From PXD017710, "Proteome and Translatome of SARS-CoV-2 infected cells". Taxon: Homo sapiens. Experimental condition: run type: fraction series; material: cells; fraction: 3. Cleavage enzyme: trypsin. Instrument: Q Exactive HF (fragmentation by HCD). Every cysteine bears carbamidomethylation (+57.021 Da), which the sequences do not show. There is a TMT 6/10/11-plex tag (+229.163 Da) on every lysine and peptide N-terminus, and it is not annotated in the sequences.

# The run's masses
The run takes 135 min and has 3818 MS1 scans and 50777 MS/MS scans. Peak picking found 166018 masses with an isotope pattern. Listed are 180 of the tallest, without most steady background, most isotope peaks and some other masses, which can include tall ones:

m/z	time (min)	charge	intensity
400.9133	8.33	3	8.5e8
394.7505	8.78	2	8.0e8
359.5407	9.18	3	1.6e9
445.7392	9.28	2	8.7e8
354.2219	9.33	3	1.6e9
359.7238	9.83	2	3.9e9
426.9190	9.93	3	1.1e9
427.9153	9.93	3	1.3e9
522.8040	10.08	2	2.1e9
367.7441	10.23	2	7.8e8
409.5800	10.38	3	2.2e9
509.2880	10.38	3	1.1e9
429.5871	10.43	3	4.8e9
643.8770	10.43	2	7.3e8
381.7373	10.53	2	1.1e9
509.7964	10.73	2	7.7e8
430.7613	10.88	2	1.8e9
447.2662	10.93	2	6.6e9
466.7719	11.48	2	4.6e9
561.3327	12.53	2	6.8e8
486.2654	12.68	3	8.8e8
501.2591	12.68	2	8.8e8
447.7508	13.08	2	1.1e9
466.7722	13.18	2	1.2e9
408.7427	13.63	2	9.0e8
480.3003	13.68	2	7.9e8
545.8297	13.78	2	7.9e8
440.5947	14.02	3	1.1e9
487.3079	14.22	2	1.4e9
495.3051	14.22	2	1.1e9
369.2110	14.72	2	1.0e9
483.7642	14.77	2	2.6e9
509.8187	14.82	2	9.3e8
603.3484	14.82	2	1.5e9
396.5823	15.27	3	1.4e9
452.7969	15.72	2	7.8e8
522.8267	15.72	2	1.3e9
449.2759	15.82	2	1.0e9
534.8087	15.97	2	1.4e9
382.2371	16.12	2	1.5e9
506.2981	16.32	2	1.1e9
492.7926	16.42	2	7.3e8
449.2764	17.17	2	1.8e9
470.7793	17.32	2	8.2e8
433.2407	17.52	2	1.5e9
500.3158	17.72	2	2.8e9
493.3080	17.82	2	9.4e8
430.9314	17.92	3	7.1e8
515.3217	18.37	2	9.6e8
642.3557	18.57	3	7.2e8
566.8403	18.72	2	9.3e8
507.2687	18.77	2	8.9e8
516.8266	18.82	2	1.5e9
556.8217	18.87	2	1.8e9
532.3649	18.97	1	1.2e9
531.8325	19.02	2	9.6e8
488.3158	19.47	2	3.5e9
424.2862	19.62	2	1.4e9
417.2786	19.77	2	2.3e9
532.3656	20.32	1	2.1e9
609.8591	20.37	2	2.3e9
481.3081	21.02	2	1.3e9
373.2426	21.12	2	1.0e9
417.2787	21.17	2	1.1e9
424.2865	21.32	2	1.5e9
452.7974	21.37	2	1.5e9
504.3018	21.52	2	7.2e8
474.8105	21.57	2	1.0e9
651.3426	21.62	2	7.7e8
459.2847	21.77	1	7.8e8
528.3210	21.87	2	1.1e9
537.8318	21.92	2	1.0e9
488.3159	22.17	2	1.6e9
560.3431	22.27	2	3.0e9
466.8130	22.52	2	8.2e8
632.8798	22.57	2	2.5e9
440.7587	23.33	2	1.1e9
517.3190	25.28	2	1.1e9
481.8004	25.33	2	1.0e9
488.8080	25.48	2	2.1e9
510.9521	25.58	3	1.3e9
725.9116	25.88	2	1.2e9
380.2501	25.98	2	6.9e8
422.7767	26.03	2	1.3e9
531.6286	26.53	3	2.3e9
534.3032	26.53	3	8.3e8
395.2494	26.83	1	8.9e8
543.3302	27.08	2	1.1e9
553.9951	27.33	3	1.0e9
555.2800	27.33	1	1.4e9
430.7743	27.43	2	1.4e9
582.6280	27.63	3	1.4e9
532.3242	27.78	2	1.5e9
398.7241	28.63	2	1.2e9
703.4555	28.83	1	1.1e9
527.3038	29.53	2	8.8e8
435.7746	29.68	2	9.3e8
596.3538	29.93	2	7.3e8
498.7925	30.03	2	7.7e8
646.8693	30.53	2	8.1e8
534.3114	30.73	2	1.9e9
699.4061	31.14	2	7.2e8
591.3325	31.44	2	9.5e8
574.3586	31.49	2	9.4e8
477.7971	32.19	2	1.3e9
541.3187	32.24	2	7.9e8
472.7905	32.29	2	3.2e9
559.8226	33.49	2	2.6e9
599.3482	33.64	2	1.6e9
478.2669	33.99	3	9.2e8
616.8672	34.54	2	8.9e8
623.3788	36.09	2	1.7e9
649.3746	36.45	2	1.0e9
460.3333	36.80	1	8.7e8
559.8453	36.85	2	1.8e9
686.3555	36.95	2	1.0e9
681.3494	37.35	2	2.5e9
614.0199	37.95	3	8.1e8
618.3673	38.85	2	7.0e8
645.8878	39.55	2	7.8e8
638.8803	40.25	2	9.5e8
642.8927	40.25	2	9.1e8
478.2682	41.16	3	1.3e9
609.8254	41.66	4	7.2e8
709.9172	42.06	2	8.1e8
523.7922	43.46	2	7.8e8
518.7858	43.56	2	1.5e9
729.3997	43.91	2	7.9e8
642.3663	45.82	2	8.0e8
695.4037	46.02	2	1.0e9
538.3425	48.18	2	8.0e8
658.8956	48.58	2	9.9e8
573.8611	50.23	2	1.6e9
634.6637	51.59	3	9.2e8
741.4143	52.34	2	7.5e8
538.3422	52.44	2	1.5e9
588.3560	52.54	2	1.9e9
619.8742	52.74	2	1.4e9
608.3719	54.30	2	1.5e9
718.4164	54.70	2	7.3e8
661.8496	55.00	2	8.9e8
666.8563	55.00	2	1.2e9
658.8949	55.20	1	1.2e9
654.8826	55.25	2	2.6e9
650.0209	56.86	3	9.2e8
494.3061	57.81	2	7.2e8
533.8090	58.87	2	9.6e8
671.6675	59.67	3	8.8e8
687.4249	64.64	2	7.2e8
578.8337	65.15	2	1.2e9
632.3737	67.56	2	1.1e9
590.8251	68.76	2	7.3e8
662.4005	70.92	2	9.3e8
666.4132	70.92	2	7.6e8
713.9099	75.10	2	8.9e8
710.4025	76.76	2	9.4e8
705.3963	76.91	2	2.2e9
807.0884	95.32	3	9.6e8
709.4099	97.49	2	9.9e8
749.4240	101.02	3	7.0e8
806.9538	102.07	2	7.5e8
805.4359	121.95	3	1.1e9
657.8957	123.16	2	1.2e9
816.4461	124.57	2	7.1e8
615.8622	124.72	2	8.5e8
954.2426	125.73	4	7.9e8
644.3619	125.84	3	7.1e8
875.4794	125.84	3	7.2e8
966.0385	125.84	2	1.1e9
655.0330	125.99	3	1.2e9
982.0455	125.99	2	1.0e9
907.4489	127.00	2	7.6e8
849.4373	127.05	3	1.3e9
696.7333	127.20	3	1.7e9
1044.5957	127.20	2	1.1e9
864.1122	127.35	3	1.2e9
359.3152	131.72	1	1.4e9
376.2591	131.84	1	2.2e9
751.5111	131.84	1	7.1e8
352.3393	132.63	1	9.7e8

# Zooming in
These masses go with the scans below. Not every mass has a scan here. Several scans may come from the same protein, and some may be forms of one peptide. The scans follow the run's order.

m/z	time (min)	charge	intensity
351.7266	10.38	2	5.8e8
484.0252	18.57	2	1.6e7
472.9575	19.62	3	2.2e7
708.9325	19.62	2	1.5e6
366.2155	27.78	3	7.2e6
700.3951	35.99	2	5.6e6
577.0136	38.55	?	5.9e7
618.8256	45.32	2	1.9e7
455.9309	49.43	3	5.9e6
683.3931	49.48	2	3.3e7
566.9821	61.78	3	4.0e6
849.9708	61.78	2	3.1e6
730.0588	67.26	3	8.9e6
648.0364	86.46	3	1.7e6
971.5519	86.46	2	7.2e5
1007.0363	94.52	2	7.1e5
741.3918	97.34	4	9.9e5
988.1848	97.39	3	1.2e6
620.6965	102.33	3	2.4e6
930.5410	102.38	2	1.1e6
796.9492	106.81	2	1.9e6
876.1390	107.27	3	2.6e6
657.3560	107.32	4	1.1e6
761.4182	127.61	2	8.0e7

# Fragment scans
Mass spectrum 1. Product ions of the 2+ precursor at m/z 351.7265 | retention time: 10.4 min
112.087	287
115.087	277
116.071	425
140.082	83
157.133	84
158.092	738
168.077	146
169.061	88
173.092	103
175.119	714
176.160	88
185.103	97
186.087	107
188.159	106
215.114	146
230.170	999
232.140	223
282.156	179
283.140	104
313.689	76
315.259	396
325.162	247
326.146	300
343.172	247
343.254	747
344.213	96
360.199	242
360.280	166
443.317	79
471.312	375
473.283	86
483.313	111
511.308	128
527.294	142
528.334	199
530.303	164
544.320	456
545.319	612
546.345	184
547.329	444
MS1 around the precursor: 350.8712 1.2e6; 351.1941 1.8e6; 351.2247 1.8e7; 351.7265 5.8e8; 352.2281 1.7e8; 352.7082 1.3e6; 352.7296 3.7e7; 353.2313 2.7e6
Possible identities: unknown

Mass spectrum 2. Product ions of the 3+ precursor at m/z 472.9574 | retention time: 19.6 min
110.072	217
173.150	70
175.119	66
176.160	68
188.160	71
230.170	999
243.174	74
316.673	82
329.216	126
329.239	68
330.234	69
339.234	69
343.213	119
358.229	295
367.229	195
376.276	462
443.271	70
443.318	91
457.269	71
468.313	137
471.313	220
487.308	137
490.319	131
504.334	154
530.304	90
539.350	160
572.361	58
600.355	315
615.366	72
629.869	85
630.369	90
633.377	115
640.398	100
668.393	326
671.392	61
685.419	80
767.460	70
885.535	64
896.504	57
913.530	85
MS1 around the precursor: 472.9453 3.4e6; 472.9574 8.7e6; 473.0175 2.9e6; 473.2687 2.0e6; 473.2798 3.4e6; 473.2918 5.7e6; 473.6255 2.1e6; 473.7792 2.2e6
Possible identities:
  VRAEVEQK	99%
Protein: Cell division cycle and apoptosis regulator protein 1 (CCAR1, Q8IX12)
Assigned peaks: 376.28 y1 +K; 504.33 y2 +Q; 633.38 y3 +E; 329.24 b1 +V; 243.17 b2^2 +R; 685.42 b4 +AE; 343.21 b4^2; 913.53 b6 +VE; 457.27 b6^2; 487.31 y2-NH3; 615.37 y3-H2O; 468.31 b2-NH3; 539.35 b3-NH3; 668.39 b4-NH3; 767.46 b5-NH3; 896.50 b6-NH3; 885.54 a6; 230.17 intact tag

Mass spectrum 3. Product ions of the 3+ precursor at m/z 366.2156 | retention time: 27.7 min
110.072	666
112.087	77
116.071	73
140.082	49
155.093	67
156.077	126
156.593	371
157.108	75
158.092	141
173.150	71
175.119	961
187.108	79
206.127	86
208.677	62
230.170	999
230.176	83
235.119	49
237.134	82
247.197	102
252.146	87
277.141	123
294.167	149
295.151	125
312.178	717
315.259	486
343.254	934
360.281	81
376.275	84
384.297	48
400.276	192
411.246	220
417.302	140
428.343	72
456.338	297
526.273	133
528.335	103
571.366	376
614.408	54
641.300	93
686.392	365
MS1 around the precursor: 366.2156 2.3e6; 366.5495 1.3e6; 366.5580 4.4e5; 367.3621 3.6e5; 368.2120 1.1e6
Possible identities:
  LIDDVHR	99%
Protein: Signal recognition particle receptor subunit alpha (SRPRA, P08240)
Assigned peaks: 175.12 y1 +R; 312.18 y2 +H; 156.59 y2^2; 411.25 y3 +V; 206.13 y3^2; 526.27 y4 +D; 641.30 y5 +D; 343.25 b1 +L; 456.34 b2 +I; 571.37 b3 +D; 686.39 b4 +D; 157.11 y1-H2O; 158.09 y1-NH3; 294.17 y2-H2O; 295.15 y2-NH3; 315.26 a1; 428.34 a2; 237.13 int VH; 110.07 imm. H; 112.09 imm. R-NH3; 230.17 intact tag

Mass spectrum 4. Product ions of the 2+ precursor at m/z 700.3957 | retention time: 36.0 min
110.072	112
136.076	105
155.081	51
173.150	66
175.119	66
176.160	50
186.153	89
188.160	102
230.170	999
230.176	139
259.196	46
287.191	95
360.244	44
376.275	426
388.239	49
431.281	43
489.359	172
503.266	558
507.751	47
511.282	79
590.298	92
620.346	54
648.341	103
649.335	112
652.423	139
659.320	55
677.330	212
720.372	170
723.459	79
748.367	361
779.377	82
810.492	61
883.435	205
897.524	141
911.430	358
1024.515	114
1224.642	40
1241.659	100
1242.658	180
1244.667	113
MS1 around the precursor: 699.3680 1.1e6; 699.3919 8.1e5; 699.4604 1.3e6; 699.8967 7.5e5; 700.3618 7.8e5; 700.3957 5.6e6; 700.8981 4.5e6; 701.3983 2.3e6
Possible identities:
  GTDSSAYIK	99%
Protein: UNC93-like protein MFSD11 (MFSD11, O43934)
Assigned peaks: 376.28 y1 +K; 489.36 y2 +I; 652.42 y3 +Y; 723.46 y4 +A; 810.49 y5 +S; 897.52 y6 +S; 287.19 b1 +G; 388.24 b2 +T; 503.27 b3 +D; 590.30 b4 +S; 677.33 b5 +S; 748.37 b6 +A; 911.43 b7 +Y; 1024.52 b8 +I; 659.32 b5-H2O; 259.20 a1; 360.24 a2; 649.34 a5; 720.37 a6; 883.44 a7; 136.08 imm. Y; 230.17 intact tag

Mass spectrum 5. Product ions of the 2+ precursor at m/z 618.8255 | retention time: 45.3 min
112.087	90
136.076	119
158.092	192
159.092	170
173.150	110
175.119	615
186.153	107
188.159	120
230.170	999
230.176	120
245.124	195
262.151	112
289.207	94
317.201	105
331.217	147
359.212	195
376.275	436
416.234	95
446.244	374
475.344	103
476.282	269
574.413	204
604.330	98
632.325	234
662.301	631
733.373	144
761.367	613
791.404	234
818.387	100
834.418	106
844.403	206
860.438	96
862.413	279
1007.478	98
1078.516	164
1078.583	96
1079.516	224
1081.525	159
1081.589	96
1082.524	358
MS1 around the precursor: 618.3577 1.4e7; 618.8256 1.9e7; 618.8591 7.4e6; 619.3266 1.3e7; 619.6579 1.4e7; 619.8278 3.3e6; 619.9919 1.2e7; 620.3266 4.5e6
Possible identities:
  SEWETLSR	99%
Protein: Cell division cycle and apoptosis regulator protein 1 (CCAR1, Q8IX12)
Assigned peaks: 175.12 y1 +R; 262.15 y2 +S; 476.28 y4 +TL; 791.40 y6 +WE; 317.20 b1 +S; 446.24 b2 +E; 632.33 b3 +W; 761.37 b4 +E; 862.41 b5 +T; 158.09 y1-NH3; 245.12 y2-NH3; 844.40 b5-H2O; 289.21 a1; 604.33 a3; 733.37 a4; 834.42 a5; 112.09 imm. R-NH3; 159.09 imm. W; 230.17 intact tag

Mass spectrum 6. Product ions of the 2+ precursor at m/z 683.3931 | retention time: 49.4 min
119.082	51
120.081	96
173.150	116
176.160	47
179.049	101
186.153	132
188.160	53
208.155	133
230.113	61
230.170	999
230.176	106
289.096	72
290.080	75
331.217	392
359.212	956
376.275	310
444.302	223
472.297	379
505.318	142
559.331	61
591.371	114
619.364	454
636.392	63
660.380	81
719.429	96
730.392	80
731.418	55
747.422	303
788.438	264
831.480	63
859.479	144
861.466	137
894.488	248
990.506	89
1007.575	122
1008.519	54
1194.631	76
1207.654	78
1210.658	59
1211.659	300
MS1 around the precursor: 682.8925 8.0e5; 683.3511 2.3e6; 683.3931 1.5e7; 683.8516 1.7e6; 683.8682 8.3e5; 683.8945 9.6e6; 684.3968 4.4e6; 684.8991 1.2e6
Possible identities:
  EIFQNEK	99%
Protein: NAD(P) transhydrogenase, mitochondrial (NNT, Q13423)
Assigned peaks: 376.28 y1 +K; 505.32 y2 +E; 894.49 y5 +FQN; 1007.58 y6 +I; 359.21 b1 +E; 472.30 b2 +I; 619.36 b3 +F; 747.42 b4 +Q; 861.47 b5 +N; 990.51 b6 +E; 730.39 b4-NH3; 331.22 a1; 444.30 a2; 591.37 a3; 719.43 a4; 120.08 imm. F; 230.17 intact tag

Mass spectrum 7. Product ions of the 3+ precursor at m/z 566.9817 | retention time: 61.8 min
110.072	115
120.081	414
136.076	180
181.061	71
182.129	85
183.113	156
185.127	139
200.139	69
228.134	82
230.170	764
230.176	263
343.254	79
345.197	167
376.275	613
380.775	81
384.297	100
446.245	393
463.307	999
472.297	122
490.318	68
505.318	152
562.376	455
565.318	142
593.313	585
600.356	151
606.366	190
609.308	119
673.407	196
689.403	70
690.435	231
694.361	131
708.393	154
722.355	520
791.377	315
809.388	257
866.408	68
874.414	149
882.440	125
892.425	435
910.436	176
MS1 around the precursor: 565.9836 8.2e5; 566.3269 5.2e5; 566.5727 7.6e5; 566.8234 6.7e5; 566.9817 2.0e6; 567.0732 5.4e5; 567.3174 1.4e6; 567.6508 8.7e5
Possible identities:
  DTFESTVQVSK	99%
Protein: Phosphatidylinositol-3,5-bisphosphate 3-phosphatase MTMR14 (MTMR14, Q8NCE2)
Assigned peaks: 376.28 y1 +K; 463.31 y2 +S; 562.38 y3 +V; 690.44 y4 +Q; 345.20 b1 +D; 446.25 b2 +T; 593.31 b3 +F; 722.36 b4 +E; 809.39 b5 +S; 910.44 b6 +T; 673.41 y4-NH3; 791.38 b5-H2O; 892.43 b6-H2O; 565.32 a3; 694.36 a4; 882.44 a6; 200.14 int VQ-CO; 228.13 int VQ; 120.08 imm. F; 230.17 intact tag

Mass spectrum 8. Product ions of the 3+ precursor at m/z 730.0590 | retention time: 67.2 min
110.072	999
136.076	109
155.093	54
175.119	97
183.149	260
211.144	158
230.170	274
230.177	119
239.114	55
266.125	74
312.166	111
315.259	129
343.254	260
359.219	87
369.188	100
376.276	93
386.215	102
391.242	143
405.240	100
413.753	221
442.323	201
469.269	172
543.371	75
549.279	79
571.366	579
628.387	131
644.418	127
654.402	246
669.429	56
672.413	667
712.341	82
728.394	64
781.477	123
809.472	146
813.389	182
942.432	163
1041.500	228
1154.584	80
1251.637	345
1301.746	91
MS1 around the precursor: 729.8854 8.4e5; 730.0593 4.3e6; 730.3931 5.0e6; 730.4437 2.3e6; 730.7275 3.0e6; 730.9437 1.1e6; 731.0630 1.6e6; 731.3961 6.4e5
Possible identities:
  IVETHQPIVETYYGPGR	99%
Protein: Conserved oligomeric Golgi complex subunit 4 (COG4, Q9H9E3)
Assigned peaks: 175.12 y1 +R; 386.22 y4 +GPG; 549.28 y5 +Y; 712.34 y6 +Y; 813.39 y7 +T; 942.43 y8 +E; 1041.50 y9 +V; 1154.58 y10 +I; 1251.64 y11 +P; 343.25 b1 +I; 442.32 b2 +V; 571.37 b3 +E; 672.41 b4 +T; 809.47 b5 +H; 405.24 b5^2; 469.27 b6^2 +Q; 312.17 y3-NH3; 369.19 y4-NH3; 654.40 b4-H2O; 315.26 a1; 543.37 a3; 644.42 a4; 781.48 a5; 183.15 int PI-CO; 211.14 int PI; 239.11 int TH; 266.13 int HQ; 110.07 imm. H; 136.08 imm. Y; 230.17 intact tag

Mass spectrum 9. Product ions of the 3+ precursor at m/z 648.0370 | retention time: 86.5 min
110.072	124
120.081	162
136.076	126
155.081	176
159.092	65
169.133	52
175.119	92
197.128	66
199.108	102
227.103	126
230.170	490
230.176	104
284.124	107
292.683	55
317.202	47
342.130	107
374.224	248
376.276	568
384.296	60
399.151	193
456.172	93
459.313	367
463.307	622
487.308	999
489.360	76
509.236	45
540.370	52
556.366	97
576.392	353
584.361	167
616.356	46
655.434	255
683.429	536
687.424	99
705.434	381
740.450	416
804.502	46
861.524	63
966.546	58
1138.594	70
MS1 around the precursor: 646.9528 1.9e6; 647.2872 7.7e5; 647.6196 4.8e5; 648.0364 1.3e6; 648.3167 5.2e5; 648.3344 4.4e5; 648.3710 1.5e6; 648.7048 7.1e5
Possible identities:
  SGLPVGPEN(deam)GVELSK	98%
Protein: Signal recognition particle receptor subunit alpha (SRPRA, P08240)
Assigned peaks: 376.28 y1 +K; 463.31 y2 +S; 576.39 y3 +L; 705.43 y4 +E; 804.50 y5 +V; 861.52 y6 +G; 317.20 b1 +S; 374.22 b2 +G; 487.31 b3 +L; 584.36 b4 +P; 683.43 b5 +V; 740.45 b6 +G; 966.55 b8 +PE; 1138.59 b10 +N(deam)G; 687.42 y4-H2O; 459.31 a3; 556.37 a4; 655.43 a5; 155.08 int GP; 169.13 int PV-CO; 197.13 int PV; 199.11 int PE-CO; 227.10 int PE; 284.12 int GPE; 342.13 int PEN(deam); 399.15 int GPEN(deam); 230.17 intact tag

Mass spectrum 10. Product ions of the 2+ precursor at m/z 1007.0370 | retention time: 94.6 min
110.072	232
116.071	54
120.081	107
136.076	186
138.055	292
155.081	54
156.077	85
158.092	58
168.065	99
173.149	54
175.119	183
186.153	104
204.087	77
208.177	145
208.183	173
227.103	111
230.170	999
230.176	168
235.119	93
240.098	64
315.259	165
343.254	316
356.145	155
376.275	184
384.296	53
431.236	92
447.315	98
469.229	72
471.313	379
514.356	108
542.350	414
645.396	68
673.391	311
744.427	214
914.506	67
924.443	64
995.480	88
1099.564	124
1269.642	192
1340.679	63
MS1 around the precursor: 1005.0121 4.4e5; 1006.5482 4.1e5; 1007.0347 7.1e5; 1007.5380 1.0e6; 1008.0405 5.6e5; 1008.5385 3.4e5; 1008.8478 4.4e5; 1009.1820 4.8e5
Possible identities:
  LQAMAPEEILQEQQR	99%
Protein: RNA polymerase II-associated protein 1 (RPAP1, Q9BWH6)
Assigned peaks: 175.12 y1 +R; 431.24 y3 +QQ; 914.51 y7; 1269.64 y10 +PEE; 1340.68 y11 +A; 343.25 b1 +L; 471.31 b2 +Q; 542.35 b3 +A; 673.39 b4 +M; 744.43 b5 +A; 1099.56 b8 +PEE; 158.09 y1-NH3; 315.26 a1; 514.36 a3; 645.40 a4; 227.10 int PE; 356.15 int PEE; 469.23 int PEEI; 230.17 intact tag

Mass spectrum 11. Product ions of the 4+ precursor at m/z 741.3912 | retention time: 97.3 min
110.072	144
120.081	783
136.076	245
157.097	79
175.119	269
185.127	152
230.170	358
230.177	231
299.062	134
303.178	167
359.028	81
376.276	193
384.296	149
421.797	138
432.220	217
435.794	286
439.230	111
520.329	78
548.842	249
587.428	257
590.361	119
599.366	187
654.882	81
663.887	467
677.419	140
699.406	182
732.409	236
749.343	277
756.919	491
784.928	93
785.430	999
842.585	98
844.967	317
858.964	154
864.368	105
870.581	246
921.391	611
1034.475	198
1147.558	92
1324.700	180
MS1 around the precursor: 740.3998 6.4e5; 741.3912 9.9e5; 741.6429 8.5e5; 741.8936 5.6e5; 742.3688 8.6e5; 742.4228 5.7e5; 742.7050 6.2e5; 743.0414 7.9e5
Possible identities:
  KPSVPETEADGFVLLGDTTDEQR	99%
Protein: UBAP1-MVB12-associated (UMA)-domain containing protein 1 (UMAD1, C9J7I0)
Assigned peaks: 175.12 y1 +R; 303.18 y2 +Q; 432.22 y3 +E; 749.34 y6 +TTD; 864.37 y7 +D; 921.39 y8 +G; 1034.48 y9 +L; 1147.56 y10 +L; 587.43 b1 +K; 870.58 b4 +PSV; 435.79 b4^2; 548.84 b6^2 +PE; 599.37 b7^2 +T; 663.89 b8^2 +E; 699.41 b9^2 +A; 756.92 b10^2 +D; 785.43 b11^2 +G; 858.96 b12^2 +F; 590.36 b7-H2O^2; 654.88 b8-H2O^2; 842.59 a4; 120.08 imm. F; 230.17 intact tag

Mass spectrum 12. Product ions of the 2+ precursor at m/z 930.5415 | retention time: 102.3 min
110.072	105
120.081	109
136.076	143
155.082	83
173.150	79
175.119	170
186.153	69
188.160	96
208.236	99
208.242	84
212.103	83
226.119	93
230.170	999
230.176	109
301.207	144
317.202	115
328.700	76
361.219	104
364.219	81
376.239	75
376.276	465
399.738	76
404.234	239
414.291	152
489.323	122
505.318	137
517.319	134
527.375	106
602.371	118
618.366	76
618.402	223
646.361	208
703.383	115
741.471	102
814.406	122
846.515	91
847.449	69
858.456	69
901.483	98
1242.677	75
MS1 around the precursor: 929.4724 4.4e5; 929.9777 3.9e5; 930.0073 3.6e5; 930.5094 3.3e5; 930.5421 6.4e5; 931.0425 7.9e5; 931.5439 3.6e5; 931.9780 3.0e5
Possible identities:
  SSLEGPTILDIEK	99%
Protein: Cytoplasmic FMR1-interacting protein 1 (CYFIP1, Q7L576)
Assigned peaks: 376.28 y1 +K; 505.32 y2 +E; 618.40 y3 +I; 846.52 y5 +LD; 317.20 b1 +S; 404.23 b2 +S; 517.32 b3 +L; 646.36 b4 +E; 703.38 b5 +G; 901.48 b7 +PT; 1242.68 b10 +ILD; 376.24 a2; 489.32 a3; 618.37 a4; 230.17 intact tag

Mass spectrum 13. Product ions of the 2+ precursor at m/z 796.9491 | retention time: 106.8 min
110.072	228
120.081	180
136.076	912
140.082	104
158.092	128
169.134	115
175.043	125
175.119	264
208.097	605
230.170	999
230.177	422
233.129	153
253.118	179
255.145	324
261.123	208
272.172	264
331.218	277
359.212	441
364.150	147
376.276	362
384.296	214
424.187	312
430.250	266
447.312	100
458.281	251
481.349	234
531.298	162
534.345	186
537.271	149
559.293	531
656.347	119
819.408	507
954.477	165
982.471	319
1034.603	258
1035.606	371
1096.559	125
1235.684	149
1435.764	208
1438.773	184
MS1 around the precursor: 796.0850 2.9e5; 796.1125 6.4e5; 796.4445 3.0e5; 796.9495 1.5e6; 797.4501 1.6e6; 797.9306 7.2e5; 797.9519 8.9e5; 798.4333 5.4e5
Possible identities:
  EAEPYYLLLPR	99%
Protein: Autophagy protein 5 (ATG5, Q9H1Y0)
Assigned peaks: 175.12 y1 +R; 272.17 y2 +P; 1034.60 y8; 359.21 b1 +E; 430.25 b2 +A; 559.29 b3 +E; 656.35 b4 +P; 819.41 b5 +Y; 982.47 b6 +Y; 158.09 y1-NH3; 255.15 y2-NH3; 331.22 a1; 531.30 a3; 954.48 a6; 233.13 int PY-CO; 261.12 int PY; 424.19 int PYY; 537.27 int PYYL; 136.08 imm. Y; 230.17 intact tag

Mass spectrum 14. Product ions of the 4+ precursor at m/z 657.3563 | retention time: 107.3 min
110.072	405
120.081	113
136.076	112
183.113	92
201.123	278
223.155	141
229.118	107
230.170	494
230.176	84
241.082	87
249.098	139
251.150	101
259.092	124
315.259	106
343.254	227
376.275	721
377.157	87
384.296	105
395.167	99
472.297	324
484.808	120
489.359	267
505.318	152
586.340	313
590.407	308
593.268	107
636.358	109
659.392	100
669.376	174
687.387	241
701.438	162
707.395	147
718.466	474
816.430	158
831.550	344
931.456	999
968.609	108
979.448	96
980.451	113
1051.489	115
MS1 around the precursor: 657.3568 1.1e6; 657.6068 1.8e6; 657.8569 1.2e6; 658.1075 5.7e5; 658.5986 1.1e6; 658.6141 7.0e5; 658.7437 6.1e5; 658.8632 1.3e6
Possible identities:
  LENTEDIEEVEQHIQTIK	99%
Protein: Lysosomal cobalamin transport escort protein LMBD1 (LMBRD1, Q9NUN5)
Assigned peaks: 376.28 y1 +K; 489.36 y2 +I; 590.41 y3 +T; 718.47 y4 +Q; 831.55 y5 +I; 968.61 y6 +H; 484.81 y6^2; 343.25 b1 +L; 472.30 b2 +E; 586.34 b3 +N; 687.39 b4 +T; 816.43 b5 +E; 931.46 b6 +D; 701.44 y4-NH3; 669.38 b4-H2O; 315.26 a1; 659.39 a4; 201.12 int DI-CO; 223.16 int HI-CO; 229.12 int DI; 241.08 int EE-H2O; 251.15 int HI; 259.09 int EE; 377.16 int EQH-H2O; 395.17 int EQH; 110.07 imm. H; 230.17 intact tag

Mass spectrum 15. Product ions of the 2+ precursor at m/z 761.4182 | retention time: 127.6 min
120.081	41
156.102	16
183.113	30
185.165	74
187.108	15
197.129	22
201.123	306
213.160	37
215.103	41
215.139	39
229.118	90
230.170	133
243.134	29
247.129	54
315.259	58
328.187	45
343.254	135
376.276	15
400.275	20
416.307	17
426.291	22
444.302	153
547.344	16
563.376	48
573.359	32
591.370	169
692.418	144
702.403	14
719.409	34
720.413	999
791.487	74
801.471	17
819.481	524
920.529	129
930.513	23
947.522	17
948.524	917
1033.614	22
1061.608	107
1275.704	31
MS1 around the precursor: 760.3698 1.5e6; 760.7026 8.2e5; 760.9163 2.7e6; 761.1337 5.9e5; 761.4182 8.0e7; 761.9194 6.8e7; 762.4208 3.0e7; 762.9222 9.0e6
Possible identities:
  LTFEVELVDID	99%
Protein: Peptidyl-prolyl cis-trans isomerase FKBP3 (FKBP3, Q00688)
Assigned peaks: 247.13 y2 +ID; 343.25 b1 +L; 444.30 b2 +T; 591.37 b3 +F; 720.41 b4 +E; 819.48 b5 +V; 948.52 b6 +E; 1061.61 b7 +L; 1275.70 b9 +VD; 229.12 y2-H2O; 426.29 b2-H2O; 573.36 b3-H2O; 702.40 b4-H2O; 801.47 b5-H2O; 930.51 b6-H2O; 315.26 a1; 416.31 a2; 563.38 a3; 692.42 a4; 791.49 a5; 920.53 a6; 1033.61 a7; 185.17 int LV-CO; 187.11 int VD-CO; 213.16 int LV; 215.10 int VD; 215.14 int EL-CO; 243.13 int EL; 328.19 int LVD; 120.08 imm. F; 230.17 intact tag

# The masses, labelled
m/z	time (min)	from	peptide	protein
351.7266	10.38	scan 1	unknown	-
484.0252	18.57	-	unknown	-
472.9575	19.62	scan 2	VRAEVEQK	CCAR1
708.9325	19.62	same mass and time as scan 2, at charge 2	VRAEVEQK	CCAR1
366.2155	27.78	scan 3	LIDDVHR	SRPRA
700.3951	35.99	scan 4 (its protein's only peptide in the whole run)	GTDSSAYIK	MFSD11 (rests on one peptide)
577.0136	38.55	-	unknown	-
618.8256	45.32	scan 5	SEWETLSR	CCAR1
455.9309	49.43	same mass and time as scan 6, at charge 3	EIFQNEK	NNT
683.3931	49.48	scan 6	EIFQNEK	NNT
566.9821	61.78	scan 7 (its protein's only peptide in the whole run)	DTFESTVQVSK	MTMR14 (rests on one peptide)
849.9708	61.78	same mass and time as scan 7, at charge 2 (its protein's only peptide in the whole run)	DTFESTVQVSK	MTMR14 (rests on one peptide)
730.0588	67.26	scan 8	IVETHQPIVETYYGPGR	COG4
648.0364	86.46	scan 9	SGLPVGPEN(deam)GVELSK	SRPRA
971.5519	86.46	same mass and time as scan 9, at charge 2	SGLPVGPEN(deam)GVELSK	SRPRA
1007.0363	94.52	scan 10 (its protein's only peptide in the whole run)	LQAMAPEEILQEQQR	RPAP1 (rests on one peptide)
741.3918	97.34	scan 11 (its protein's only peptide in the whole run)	KPSVPETEADGFVLLGDTTDEQR	UMAD1 (rests on one peptide)
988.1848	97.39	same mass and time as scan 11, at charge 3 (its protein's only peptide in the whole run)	KPSVPETEADGFVLLGDTTDEQR	UMAD1 (rests on one peptide)
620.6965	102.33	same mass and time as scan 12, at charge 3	SSLEGPTILDIEK	CYFIP1
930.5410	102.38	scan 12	SSLEGPTILDIEK	CYFIP1
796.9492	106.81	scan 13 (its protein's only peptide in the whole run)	EAEPYYLLLPR	ATG5 (rests on one peptide)
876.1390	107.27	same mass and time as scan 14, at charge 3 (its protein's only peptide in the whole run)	LENTEDIEEVEQHIQTIK	LMBRD1 (rests on one peptide)
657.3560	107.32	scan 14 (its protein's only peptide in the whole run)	LENTEDIEEVEQHIQTIK	LMBRD1 (rests on one peptide)
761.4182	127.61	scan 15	LTFEVELVDID	FKBP3

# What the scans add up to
- Scans 2 and 5: 2 peptides of Cell division cycle and apoptosis regulator protein 1 (CCAR1, Q8IX12). These scans cover residues 584-591 and 1047-1054 of its 1150 residues.
- Scans 3 and 9: 2 peptides of Signal recognition particle receptor subunit alpha (SRPRA, P08240). These scans cover residues 82-88 and 192-206 of its 638 residues.